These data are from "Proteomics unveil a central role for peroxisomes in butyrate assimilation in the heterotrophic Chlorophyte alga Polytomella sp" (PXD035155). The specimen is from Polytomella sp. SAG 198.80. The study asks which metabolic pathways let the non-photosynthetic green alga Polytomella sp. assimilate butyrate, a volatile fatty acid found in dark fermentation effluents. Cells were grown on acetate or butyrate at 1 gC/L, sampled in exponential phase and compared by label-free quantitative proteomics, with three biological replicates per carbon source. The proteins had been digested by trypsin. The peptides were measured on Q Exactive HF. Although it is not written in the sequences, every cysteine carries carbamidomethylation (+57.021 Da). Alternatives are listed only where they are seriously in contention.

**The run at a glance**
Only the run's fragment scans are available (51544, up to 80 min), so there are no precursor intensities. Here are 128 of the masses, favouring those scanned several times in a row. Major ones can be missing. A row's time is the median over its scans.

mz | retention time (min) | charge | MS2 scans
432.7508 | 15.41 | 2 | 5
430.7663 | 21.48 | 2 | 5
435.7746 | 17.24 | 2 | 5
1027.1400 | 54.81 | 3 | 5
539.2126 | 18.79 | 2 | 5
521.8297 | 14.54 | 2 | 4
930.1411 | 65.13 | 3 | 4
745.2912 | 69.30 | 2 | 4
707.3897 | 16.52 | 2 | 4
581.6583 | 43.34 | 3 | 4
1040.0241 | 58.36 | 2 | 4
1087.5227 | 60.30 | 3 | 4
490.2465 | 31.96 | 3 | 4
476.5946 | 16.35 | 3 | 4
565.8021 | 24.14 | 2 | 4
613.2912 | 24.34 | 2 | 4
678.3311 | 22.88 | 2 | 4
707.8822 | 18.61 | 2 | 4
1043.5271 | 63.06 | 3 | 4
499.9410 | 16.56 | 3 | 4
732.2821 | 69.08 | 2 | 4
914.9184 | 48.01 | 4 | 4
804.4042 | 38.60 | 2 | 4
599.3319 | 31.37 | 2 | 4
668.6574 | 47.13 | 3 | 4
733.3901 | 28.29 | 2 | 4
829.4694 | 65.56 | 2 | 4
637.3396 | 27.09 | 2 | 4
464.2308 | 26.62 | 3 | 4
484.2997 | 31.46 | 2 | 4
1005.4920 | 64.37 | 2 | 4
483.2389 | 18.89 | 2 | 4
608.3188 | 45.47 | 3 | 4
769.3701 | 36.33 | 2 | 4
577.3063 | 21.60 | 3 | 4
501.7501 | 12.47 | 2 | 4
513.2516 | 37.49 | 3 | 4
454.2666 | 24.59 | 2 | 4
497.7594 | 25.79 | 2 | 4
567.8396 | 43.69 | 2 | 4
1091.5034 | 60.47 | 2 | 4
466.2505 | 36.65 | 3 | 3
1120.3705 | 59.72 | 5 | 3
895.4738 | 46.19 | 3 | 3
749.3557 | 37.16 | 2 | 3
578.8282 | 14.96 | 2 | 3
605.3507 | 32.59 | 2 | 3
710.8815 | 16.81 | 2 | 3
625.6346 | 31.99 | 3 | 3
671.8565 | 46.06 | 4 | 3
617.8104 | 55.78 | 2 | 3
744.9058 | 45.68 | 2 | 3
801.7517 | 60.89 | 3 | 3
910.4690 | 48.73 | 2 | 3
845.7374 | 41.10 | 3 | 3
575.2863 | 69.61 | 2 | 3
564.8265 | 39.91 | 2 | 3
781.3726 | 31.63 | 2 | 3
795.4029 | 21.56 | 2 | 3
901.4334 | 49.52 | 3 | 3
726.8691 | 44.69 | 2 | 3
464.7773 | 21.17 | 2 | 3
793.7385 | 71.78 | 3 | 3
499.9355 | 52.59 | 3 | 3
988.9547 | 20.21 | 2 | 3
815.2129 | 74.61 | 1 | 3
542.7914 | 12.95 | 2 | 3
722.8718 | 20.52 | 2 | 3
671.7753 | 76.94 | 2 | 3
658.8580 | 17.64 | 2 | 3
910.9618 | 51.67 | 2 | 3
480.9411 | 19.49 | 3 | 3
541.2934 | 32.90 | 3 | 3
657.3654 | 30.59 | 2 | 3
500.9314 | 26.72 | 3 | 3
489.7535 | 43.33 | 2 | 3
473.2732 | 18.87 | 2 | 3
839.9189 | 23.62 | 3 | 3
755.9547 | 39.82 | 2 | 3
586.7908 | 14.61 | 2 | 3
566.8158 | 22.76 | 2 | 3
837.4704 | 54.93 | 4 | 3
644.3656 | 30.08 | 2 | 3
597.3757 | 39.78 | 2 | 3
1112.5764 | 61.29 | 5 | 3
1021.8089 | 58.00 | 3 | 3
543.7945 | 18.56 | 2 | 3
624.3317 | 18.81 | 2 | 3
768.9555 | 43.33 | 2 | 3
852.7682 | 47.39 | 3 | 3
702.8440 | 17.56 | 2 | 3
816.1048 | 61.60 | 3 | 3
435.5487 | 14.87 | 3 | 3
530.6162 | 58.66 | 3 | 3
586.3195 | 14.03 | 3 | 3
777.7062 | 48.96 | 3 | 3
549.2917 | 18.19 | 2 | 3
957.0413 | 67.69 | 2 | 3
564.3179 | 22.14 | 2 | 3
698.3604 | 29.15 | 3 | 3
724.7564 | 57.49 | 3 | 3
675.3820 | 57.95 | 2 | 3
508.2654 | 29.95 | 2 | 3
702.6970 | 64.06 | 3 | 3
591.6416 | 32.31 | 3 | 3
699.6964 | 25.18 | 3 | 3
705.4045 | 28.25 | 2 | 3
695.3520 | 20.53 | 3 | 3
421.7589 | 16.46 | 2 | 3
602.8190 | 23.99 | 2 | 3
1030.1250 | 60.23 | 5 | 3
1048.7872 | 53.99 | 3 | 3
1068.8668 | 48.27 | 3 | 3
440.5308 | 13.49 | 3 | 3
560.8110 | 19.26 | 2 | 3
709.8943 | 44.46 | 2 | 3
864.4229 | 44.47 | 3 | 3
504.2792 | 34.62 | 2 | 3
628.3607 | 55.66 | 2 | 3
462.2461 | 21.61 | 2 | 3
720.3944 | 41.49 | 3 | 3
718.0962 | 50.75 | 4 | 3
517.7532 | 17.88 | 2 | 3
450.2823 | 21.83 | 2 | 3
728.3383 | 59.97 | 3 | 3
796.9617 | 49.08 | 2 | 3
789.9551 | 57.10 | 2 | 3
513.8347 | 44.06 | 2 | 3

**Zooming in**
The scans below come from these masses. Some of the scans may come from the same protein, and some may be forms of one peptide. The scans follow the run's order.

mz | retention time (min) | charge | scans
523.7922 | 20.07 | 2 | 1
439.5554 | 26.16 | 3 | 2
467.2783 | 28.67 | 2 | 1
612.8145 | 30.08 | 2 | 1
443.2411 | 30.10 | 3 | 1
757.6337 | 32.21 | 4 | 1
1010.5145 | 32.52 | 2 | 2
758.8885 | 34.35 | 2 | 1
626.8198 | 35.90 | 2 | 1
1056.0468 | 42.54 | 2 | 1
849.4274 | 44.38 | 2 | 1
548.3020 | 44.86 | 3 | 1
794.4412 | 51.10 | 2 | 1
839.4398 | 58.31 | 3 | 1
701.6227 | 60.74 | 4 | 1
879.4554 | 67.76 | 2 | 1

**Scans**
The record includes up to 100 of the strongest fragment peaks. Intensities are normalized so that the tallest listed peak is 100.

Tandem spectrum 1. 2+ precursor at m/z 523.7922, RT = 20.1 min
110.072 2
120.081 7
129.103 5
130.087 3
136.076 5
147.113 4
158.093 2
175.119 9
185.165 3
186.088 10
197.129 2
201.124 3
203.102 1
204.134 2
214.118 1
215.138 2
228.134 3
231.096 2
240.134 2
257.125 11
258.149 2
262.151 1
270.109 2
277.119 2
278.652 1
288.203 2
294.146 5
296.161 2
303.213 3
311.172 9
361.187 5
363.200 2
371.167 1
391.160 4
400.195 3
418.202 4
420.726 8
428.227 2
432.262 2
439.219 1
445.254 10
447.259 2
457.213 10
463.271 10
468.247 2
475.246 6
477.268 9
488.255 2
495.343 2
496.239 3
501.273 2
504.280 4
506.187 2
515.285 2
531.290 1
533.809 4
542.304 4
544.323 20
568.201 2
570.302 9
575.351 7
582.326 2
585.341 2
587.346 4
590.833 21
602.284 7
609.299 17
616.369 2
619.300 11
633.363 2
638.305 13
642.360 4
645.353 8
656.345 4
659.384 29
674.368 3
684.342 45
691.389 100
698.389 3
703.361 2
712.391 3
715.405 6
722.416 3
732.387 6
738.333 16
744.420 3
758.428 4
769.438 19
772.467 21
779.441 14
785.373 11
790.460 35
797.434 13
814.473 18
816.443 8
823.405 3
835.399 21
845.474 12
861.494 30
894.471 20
Annotation:
- 175.119: y1 +R
- 445.254: y4 +NVG
- 544.323: y5 +V
- 691.389: y6 +F
- 790.460: y7 +V
- 861.494: y8 +A
- 186.088: b2 +AN
- 257.125: b3 +A
- 428.227: y4-17
- 674.368: y6-17
- 797.434: b8-18
- 158.093: a2
- 361.187: int(FVN)
- 120.081: immonium F
Matches:
1) ANAVFVNVGR [99%]

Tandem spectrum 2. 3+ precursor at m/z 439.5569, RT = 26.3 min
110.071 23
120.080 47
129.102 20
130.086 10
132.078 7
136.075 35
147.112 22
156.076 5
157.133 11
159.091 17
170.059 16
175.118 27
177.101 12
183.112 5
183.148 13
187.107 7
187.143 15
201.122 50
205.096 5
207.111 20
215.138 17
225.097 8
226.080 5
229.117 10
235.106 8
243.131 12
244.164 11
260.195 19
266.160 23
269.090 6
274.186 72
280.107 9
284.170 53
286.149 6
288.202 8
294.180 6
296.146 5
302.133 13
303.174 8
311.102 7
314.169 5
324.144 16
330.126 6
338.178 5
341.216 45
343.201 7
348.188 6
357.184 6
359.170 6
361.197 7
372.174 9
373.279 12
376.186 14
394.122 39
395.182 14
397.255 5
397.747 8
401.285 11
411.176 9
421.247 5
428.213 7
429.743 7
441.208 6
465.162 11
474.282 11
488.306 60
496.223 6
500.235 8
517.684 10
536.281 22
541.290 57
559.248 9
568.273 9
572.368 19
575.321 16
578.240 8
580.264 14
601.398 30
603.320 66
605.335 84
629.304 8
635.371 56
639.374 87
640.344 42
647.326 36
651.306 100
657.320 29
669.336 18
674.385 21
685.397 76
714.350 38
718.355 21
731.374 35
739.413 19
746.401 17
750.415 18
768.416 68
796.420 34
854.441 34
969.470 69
Annotation:
- 147.112: y1 +K
- 284.170: y2 +H
- 541.290: y4 +AW
- 640.344: y5 +V
- 739.413: y6 +V
- 854.441: y7 +D
- 969.470: y8 +D
- 348.188: b3 +LAY
- 578.240: b5 +DD
- 129.102: y1-18
- 130.086: y1-17
- 266.160: y2-18
- 157.133: a2
- 110.071: immonium H
- 136.075: immonium Y
- 159.091: immonium W
Matches:
1) LAYDDVVAWHK [95%]

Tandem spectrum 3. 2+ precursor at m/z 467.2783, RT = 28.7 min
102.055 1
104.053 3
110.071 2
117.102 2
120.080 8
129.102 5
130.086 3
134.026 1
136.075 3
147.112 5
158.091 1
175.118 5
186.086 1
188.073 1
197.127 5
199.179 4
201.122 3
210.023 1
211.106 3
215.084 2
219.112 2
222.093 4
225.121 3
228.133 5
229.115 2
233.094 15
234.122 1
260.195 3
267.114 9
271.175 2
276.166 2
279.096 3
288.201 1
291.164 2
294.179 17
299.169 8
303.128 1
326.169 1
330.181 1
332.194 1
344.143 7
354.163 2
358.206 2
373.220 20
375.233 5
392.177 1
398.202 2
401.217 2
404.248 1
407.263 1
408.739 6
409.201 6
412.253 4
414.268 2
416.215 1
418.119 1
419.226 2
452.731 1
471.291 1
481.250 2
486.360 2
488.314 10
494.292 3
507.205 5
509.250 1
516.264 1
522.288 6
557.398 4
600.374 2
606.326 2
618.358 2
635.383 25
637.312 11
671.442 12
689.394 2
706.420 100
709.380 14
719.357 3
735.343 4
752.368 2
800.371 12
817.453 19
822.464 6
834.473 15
Annotation:
- 175.118: y1 +R
- 288.201: y2 +I
- 375.233: y3 +S
- 488.314: y4 +L
- 635.383: y5 +F
- 706.420: y6 +A
- 834.473: y7 +Q
- 228.133: b2 +VQ
- 299.169: b3 +A
- 158.091: y1-17
- 358.206: y3-17
- 471.291: y4-17
- 618.358: y5-17
- 689.394: y6-17
- 817.453: y7-17
- 408.739: y7-18(2+)
- 211.106: b2-17
- 271.175: a3
- 201.122: int(LS)
- 219.112: int(AF)
- 332.194: int(AFL)
- 419.226: int(AFLS)
- 120.080: immonium F
Matches:
1) VQAFLSIR [99%]

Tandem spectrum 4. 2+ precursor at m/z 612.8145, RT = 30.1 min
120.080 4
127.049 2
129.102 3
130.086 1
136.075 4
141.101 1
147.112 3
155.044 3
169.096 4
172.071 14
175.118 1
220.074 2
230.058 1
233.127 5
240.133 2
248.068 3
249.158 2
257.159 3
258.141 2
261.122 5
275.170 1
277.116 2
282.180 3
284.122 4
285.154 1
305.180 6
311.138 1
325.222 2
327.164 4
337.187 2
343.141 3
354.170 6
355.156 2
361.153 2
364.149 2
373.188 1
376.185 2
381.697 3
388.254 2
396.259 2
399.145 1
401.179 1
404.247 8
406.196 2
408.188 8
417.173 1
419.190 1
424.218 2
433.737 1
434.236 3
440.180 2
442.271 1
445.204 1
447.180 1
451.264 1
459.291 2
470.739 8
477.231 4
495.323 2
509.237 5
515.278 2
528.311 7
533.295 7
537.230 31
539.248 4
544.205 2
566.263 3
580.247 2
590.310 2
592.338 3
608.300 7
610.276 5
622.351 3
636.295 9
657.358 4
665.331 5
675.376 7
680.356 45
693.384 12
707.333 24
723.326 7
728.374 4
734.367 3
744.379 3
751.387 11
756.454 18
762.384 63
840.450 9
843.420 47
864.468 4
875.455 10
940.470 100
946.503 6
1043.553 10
Annotation:
- 147.112: y1 +K
- 305.180: y3 +SA
- 404.247: y4 +V
- 533.295: y5 +E
- 680.356: y6 +F
- 843.420: y7 +Y
- 940.470: y8 +P
- 470.739: y8(2+)
- 172.071: b2 +GN
- 285.154: b3 +L
- 129.102: y1-18
- 130.086: y1-17
- 515.278: y5-18
- 258.141: y5-18(2+)
- 155.044: b2-17
- 257.159: a3
- 376.185: int(FEV)
- 408.188: int(PYF)
- 440.180: int(YFE)
- 537.230: int(PYFE)
- 539.248: int(YFEV)
- 636.295: int(PYFEV)
- 723.326: int(PYFEVS)
- 120.080: immonium F
- 136.075: immonium Y
Matches:
1) GNLPYFEVSAK [99%]

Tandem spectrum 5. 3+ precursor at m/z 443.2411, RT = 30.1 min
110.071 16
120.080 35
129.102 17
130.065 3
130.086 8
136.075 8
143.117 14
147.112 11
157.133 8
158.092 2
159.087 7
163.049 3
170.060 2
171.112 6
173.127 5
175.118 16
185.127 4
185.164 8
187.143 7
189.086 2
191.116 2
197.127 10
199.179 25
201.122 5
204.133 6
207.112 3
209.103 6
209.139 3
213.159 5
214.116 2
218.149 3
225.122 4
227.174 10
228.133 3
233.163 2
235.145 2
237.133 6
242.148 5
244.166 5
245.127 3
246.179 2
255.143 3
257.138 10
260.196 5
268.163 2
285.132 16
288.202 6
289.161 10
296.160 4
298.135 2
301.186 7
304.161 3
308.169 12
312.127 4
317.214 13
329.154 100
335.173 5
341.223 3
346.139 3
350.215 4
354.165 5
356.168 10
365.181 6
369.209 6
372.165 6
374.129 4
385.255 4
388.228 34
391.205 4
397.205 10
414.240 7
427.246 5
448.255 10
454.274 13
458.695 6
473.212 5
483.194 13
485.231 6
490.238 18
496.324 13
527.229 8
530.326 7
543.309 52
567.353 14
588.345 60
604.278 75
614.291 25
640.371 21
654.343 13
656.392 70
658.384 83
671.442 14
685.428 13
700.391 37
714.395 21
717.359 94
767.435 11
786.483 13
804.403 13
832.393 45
Annotation:
- 147.112: y1 +K
- 260.196: y2 +L
- 496.324: y4 +HV
- 567.353: y5 +A
- 285.132: b2 +HF
- 372.165: b3 +S
- 614.291: b5 +EL
- 832.393: b7 +FA
- 485.231: b8(2+) +H
- 129.102: y1-18
- 130.086: y1-17
- 483.194: b4-18
- 257.138: a2
- 804.403: a7
- 110.071: immonium H
- 120.080: immonium F
Matches:
1) HFSELFAHVLK [99%]

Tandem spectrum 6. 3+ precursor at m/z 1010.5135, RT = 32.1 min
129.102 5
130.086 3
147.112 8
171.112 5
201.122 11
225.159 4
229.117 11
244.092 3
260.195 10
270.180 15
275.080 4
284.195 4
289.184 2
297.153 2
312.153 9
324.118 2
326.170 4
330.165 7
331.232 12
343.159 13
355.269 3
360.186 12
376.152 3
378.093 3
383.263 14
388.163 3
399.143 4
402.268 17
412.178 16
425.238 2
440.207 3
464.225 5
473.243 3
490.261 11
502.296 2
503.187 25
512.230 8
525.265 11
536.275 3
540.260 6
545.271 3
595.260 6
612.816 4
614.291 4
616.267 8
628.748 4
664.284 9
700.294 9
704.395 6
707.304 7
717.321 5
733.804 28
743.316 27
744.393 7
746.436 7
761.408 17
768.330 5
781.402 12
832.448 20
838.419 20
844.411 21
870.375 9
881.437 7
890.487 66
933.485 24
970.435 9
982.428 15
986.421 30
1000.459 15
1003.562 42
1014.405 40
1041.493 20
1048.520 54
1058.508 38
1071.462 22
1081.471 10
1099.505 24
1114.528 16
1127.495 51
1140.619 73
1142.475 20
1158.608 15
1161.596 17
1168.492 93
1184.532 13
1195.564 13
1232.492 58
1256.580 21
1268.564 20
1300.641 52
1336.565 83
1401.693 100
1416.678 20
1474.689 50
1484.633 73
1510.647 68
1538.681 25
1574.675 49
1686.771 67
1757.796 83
Annotation:
- 147.112: y1 +K
- 289.184: y3 +AA
- 502.296: y5 +VN
- 1058.508: y10
- 171.112: b2 +VA
- 284.195: b3 +L
- 129.102: y1-18
- 130.086: y1-17
- 201.122: y2-17
- 1041.493: y10-17
Matches:
1) VALKNEKEEDLFEPDLVDVNNNVNAAK isolated at M+2 [35%]

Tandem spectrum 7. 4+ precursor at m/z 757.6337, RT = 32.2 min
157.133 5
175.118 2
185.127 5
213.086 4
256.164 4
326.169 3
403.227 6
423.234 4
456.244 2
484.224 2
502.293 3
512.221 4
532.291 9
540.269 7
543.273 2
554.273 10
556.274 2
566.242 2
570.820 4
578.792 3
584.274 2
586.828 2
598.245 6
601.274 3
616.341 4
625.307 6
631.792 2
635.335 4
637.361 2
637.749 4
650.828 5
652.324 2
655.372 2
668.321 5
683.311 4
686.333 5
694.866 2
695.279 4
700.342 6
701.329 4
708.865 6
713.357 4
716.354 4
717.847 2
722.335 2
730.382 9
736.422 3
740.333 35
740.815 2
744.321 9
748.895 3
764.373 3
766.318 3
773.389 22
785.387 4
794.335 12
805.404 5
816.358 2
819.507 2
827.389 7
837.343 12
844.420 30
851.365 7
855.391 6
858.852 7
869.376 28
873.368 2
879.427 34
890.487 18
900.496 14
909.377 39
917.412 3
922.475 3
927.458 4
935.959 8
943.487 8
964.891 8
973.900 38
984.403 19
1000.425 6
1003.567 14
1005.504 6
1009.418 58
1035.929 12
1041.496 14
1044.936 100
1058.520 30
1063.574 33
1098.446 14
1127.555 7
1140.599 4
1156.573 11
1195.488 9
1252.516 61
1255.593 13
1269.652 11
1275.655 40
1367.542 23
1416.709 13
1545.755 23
Annotation:
- 403.227: y4
- 502.293: y5 +V
- 616.341: y6 +N
- 730.382: y7 +N
- 844.420: y8 +N
- 943.487: y9 +V
- 1058.520: y10 +D
- 655.372: b6
- 1156.573: b10
- 578.792: b10(2+)
- 1269.652: b11 +L
- 635.335: b11(2+)
- 1416.709: b12 +F
- 708.865: b12(2+)
- 1545.755: b13 +E
- 773.389: b13(2+)
- 879.427: b15(2+) +PD
- 935.959: b16(2+) +L
- 713.357: y7-17
- 827.389: y8-17
- 1041.496: y10-17
- 637.361: b6-18
- 700.342: b12-17(2+)
- 764.373: b13-18(2+)
- 927.458: b16-17(2+)
- 326.169: int(PDL)
Matches:
1) VALKNEKEEDLFEPDLVDVNNNVNAAK [99%]

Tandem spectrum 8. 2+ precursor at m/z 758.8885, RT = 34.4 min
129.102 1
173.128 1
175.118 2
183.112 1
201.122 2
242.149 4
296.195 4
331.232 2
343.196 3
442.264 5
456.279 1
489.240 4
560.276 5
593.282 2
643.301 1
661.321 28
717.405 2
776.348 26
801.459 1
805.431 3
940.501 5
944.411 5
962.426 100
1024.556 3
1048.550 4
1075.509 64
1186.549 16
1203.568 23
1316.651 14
Annotation:
- 175.118: y1 +R
- 489.240: y4 +GQE
- 560.276: y5 +A
- 661.321: y6 +T
- 776.348: y7 +D
- 962.426: y8 +W
- 1075.509: y9 +I
- 1203.568: y10 +Q
- 1316.651: y11 +L
- 201.122: b2 +VT
- 442.264: b4 +LQ
- 944.411: y8-18
- 1186.549: y10-17
- 593.282: y10-18(2+)
- 183.112: b2-18
- 296.195: b3-18
- 173.128: a2
- 242.149: int(LQ)
- 343.196: int(TLQ)
- 456.279: int(TLQI)
Matches:
1) VTLQIWDTAGQER [99%]

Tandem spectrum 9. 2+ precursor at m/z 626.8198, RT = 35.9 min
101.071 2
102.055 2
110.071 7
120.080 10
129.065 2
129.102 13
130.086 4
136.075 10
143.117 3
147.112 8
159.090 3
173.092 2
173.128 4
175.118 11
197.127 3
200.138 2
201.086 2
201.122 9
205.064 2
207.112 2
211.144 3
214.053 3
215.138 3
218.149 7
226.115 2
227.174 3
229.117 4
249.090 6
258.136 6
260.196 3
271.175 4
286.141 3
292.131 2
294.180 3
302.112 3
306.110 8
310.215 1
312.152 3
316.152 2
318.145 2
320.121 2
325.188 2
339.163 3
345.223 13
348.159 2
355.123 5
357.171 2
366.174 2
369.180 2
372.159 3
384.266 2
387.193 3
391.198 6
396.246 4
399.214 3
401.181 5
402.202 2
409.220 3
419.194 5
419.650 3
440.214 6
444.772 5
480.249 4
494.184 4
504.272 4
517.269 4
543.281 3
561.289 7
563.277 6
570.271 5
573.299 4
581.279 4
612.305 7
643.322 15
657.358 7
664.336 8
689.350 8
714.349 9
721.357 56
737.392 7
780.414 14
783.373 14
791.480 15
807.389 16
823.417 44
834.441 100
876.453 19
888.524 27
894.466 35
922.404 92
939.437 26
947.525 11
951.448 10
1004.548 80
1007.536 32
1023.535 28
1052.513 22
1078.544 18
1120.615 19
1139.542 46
Annotation:
- 175.118: y1 +R
- 345.223: y3 +IG
- 517.269: y5 +GD
- 664.336: y6 +F
- 721.357: y7 +G
- 834.441: y8 +I
- 947.525: y9 +I
- 1004.548: y10 +G
- 249.090: b2 +TM(+15.99)
- 306.110: b3 +G
- 419.194: b4 +I
- 401.181: b4-18
- 391.198: a4
- 318.145: int(M(+15.99)GI)
- 320.121: int(FGD)
- 120.080: immonium F
Matches:
1) TM(+15.99)GIIGFGDIGR [99%]

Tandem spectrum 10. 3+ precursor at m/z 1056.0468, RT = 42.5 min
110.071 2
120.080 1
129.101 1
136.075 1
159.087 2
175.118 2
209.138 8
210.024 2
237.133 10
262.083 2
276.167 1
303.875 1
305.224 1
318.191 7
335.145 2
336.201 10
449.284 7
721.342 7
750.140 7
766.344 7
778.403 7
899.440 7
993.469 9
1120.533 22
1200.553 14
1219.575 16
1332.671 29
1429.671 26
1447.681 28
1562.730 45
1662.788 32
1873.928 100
Annotation: no assignments
Matches: no confident match

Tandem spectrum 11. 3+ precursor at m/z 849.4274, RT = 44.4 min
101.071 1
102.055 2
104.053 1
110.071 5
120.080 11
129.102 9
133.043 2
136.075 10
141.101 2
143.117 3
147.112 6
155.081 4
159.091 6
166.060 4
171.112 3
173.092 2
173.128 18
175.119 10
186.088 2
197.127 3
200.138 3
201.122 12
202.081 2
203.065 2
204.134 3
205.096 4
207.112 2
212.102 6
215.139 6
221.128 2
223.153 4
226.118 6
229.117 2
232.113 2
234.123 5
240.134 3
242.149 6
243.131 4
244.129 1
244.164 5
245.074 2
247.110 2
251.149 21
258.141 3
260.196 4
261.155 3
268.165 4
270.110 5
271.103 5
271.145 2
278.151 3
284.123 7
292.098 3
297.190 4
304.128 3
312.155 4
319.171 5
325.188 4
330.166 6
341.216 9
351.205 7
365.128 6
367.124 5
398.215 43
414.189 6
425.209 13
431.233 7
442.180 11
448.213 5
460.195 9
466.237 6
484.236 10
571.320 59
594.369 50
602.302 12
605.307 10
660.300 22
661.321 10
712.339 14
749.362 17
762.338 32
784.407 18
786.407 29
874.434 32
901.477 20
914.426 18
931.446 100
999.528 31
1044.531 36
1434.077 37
Annotation:
- 175.119: y1 +R
- 431.233: y4 +ANA
- 661.321: y6 +TE
- 874.434: y9 +GGV
- 931.446: y10 +G
- 466.237: y10(2+)
- 1044.531: y11 +L
- 173.092: b2 +AT
- 244.129: b3 +A
- 914.426: y10-17
- 155.081: b2-18
- 226.118: b3-18
- 212.102: int(PGG)
- 240.134: int(GVT-18)
- 258.141: int(GVT)
- 312.155: int(VTE-18)
- 325.188: int(PGGL)
- 330.166: int(VTE)
- 101.071: immonium Q
- 102.055: immonium E
- 104.053: immonium M
- 159.091: immonium W
Matches:
1) ATAM(+15.99)EALSAWPGGLQLGGGVTEANAR isolated at M+2 [50%]
2) ATAMEALSAWP(+15.99)GGLQLGGGVTEANAR isolated at M+2 [10%]
3) ATAMEALSAW(+15.99)PGGLQLGGGVTEANAR isolated at M+2 [10%]
Same sequence; the site is what is uncertain.

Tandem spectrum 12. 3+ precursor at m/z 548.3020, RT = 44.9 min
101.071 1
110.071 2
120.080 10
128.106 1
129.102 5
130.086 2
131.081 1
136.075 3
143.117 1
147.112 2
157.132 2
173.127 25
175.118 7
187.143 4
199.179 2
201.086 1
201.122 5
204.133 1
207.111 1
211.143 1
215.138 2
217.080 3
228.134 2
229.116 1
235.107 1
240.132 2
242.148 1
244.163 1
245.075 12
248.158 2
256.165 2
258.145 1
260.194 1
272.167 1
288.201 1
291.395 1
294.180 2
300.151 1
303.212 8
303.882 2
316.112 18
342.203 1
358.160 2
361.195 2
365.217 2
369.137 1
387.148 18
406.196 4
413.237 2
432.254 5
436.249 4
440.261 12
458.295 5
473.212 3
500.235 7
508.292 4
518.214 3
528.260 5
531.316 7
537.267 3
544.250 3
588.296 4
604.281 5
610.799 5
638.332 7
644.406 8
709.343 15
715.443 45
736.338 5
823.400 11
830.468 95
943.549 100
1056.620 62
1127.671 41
Annotation:
- 175.118: y1 +R
- 303.212: y2 +K
- 432.254: y3 +E
- 644.406: y5 +LV
- 715.443: y6 +A
- 830.468: y7 +D
- 943.549: y8 +I
- 1127.671: y10 +AL
- 201.122: b2 +TV
- 173.127: a2
- 201.086: int(EA)
- 217.080: int(DE-28)
- 229.116: int(ID)
- 240.132: int(EK-18)
- 245.075: int(DE)
- 256.165: int(AAL)
- 258.145: int(EK)
- 300.151: int(IDA)
- 316.112: int(DEA)
- 342.203: int(LID)
- 387.148: int(DEAA)
- 413.237: int(ALID)
Matches:
1) TVDEAALIDALVEKR [99%]

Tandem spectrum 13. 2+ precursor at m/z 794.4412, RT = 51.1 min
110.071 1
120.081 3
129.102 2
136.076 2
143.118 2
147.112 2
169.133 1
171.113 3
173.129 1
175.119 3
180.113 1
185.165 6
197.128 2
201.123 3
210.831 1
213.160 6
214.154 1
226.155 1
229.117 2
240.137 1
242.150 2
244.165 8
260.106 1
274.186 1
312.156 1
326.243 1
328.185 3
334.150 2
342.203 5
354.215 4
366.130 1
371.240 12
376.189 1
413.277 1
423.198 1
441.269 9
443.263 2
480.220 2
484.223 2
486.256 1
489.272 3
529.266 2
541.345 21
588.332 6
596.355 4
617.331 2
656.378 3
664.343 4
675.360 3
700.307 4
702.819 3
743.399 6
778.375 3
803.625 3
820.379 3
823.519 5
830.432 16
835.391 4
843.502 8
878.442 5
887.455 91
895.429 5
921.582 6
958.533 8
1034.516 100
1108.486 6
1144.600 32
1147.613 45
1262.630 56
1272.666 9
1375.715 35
Annotation:
- 175.119: y1 +R
- 274.186: y2 +V
- 371.240: y3 +P
- 541.345: y5 +AV
- 656.378: y6 +D
- 743.399: y7 +S
- 830.432: y8 +S
- 887.455: y9 +G
- 1034.516: y10 +F
- 1147.613: y11 +L
- 1262.630: y12 +D
- 1375.715: y13 +L
- 213.160: b2 +LV
- 326.243: b3 +L
- 441.269: b4 +D
- 354.215: y3-17
- 185.165: a2
- 413.277: a4
- 143.118: int(AV-28)
- 169.133: int(VP-28)
- 171.113: int(AV)
- 197.128: int(VP)
- 201.123: int(LD-28)
- 229.117: int(LD)
- 328.185: int(VLD)
- 342.203: int(LDL)
- 489.272: int(LDLF)
- 120.081: immonium F
Matches:
1) LVLDLFGSSDAVPVR [99%]

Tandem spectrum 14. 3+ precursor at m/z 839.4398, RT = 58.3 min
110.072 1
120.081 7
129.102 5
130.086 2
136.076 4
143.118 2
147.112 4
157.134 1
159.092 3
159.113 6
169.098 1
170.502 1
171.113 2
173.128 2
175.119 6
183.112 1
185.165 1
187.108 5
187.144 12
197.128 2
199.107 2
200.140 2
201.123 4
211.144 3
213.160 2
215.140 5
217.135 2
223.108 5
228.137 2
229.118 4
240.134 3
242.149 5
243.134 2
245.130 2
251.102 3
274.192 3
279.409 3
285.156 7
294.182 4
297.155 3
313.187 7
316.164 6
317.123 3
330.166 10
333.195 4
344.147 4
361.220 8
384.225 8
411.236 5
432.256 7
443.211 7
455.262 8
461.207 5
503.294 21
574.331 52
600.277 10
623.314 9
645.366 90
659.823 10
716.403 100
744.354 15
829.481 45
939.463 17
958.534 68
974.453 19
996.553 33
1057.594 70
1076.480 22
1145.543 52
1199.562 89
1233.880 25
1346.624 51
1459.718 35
Annotation:
- 175.119: y1 +R
- 274.192: y2 +V
- 361.220: y3 +S
- 432.256: y4 +A
- 503.294: y5 +A
- 574.331: y6 +A
- 645.366: y7 +A
- 716.403: y8 +A
- 829.481: y9 +L
- 958.534: y10 +E
- 1057.594: y11 +V
- 171.113: b2 +VA
- 242.149: b3 +A
- 313.187: b4 +A
- 384.225: b5 +A
- 455.262: b6 +A
- 1199.562: b13
- 600.277: b13(2+)
- 1346.624: b14 +F
- 1459.718: b15 +L
- 623.314: b8-18
- 143.118: a2
- 159.113: int(SV-28)
- 169.098: int(SV-18)
- 185.165: int(LV-28)
- 187.108: int(SV)
- 201.123: int(VE-28)
- 213.160: int(LV)
- 215.140: int(EL-28)
- 229.118: int(VE)
- 243.134: int(EL)
- 285.156: int(AAAA)
- 120.081: immonium F
Matches:
1) VAAAAAGEGEKEDFLVELAAAAASVR [99%]

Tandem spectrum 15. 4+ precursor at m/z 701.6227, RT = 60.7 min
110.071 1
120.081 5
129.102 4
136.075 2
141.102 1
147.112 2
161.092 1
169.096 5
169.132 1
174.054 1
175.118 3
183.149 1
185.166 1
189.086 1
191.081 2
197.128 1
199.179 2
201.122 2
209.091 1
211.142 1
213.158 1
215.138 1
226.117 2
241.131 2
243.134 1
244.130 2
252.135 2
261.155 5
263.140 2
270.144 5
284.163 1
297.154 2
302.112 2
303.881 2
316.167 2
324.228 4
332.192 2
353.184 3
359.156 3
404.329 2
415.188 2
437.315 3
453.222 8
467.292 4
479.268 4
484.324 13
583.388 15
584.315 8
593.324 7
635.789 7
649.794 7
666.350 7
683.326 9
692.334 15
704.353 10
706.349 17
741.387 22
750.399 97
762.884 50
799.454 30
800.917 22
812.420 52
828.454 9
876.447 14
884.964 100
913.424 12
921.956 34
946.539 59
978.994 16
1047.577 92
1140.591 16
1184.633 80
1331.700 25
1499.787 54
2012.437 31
Annotation: no assignments
Matches: none found

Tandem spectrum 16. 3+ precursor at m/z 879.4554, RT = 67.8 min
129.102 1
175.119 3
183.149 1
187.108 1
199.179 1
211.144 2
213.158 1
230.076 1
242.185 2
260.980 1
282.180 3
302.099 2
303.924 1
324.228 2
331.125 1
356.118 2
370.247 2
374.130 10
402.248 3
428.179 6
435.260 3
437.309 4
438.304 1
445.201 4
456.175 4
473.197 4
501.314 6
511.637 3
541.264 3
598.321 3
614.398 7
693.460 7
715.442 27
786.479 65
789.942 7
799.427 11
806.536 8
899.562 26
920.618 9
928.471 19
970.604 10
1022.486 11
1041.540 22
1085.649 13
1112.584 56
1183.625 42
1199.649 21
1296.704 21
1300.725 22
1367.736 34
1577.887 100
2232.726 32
Annotation:
- 175.119: y1 +R
- 799.427: y7
- 928.471: y8 +E
- 1041.540: y9 +L
- 1112.584: y10 +A
- 1183.625: y11 +A
- 1296.704: y12 +L
- 1367.736: y13 +A
- 1577.887: y15 +PL
- 374.130: b4
- 473.197: b5 +V
- 356.118: b4-18
- 456.175: b5-17
- 445.201: a5
- 183.149: int(PL-28)
- 211.144: int(PL)
- 213.158: int(VL)
- 230.076: int(ND)
- 282.180: int(APL)
- 302.099: int(DDA)
Matches:
1) SGNDVVLDDAAPLALAALEAMTHLAR isolated at M+2 [90%]

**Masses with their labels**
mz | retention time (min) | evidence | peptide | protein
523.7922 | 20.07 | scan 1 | ANAVFVNVGR | D-isomer specific 2-hydroxyacid dehydrogenase NAD-binding domain-containing protein (A0A7S0YLA2)
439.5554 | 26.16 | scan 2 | LAYDDVVAWHK | 1-(5-phosphoribosyl)-5-[(5-phosphoribosylamino)methylideneamino] imidazole-4-carboxamide isomerase HISN3, chloroplastic (A0A7S0YA08)
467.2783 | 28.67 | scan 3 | VQAFLSIR | Nucleolar complex protein 2 homolog (A0A7S0YEI8)
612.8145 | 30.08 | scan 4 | GNLPYFEVSAK | Uncharacterized protein (A0A7S0VBD7)
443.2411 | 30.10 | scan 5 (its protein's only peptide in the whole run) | HFSELFAHVLK | W2 domain-containing protein (A0A7S0UWL7) (rests on one peptide)
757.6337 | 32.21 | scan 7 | VALKNEKEEDLFEPDLVDVNNNVNAAK | Uncharacterized protein (A0A7S0VBD7)
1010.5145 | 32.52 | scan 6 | VALKNEKEEDLFEPDLVDVNNNVNAAK isolated at M+2 (only a guess) | Uncharacterized protein (A0A7S0VBD7), if the peptide is right
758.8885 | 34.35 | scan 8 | VTLQIWDTAGQER | Uncharacterized protein (A0A7S0VBD7)
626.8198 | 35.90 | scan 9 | TM(+15.99)GIIGFGDIGR | D-isomer specific 2-hydroxyacid dehydrogenase NAD-binding domain-containing protein (A0A7S0YLA2)
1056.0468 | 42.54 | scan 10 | unlabelled | -
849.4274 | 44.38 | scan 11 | ATAM(+15.99)EALSAWPGGLQLGGGVTEANAR isolated at M+2 (only a guess) | 1-(5-phosphoribosyl)-5-[(5-phosphoribosylamino)methylideneamino] imidazole-4-carboxamide isomerase HISN3, chloroplastic (A0A7S0YA08), if the peptide is right
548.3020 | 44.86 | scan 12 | TVDEAALIDALVEKR | D-isomer specific 2-hydroxyacid dehydrogenase NAD-binding domain-containing protein (A0A7S0YLA2)
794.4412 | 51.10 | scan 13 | LVLDLFGSSDAVPVR | Nucleolar complex protein 2 homolog (A0A7S0YEI8)
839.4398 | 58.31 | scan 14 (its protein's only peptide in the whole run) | VAAAAAGEGEKEDFLVELAAAAASVR | Uncharacterized protein (A0A7S0V851) (rests on one peptide)
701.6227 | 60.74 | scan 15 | unlabelled | -
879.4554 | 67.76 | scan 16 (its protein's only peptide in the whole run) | SGNDVVLDDAAPLALAALEAMTHLAR isolated at M+2 | Uncharacterized protein (A0A7S0VQV4) (rests on one peptide)

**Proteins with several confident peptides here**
- Scans 1, 9 and 12: 3 peptides of D-isomer specific 2-hydroxyacid dehydrogenase NAD-binding domain-containing protein (PPAR00522_LOCUS17752, A0A7S0YLA2, Polytomella parva). These scans cover residues 155-166, 241-250 and 253-267 of its 337 residues.
- Scans 3 and 13: 2 peptides of Nucleolar complex protein 2 homolog (PPAR00522_LOCUS11839, A0A7S0YEI8, Polytomella parva). These scans cover residues 177-199 of its 522 residues.
- Scans 4, 7 and 8: 3 peptides of Uncharacterized protein (PPAR00522_LOCUS17207, A0A7S0VBD7, Polytomella parva). These scans cover residues 56-68, 149-159 and 174-200 of its 207 residues. Scan 6 may belong here too.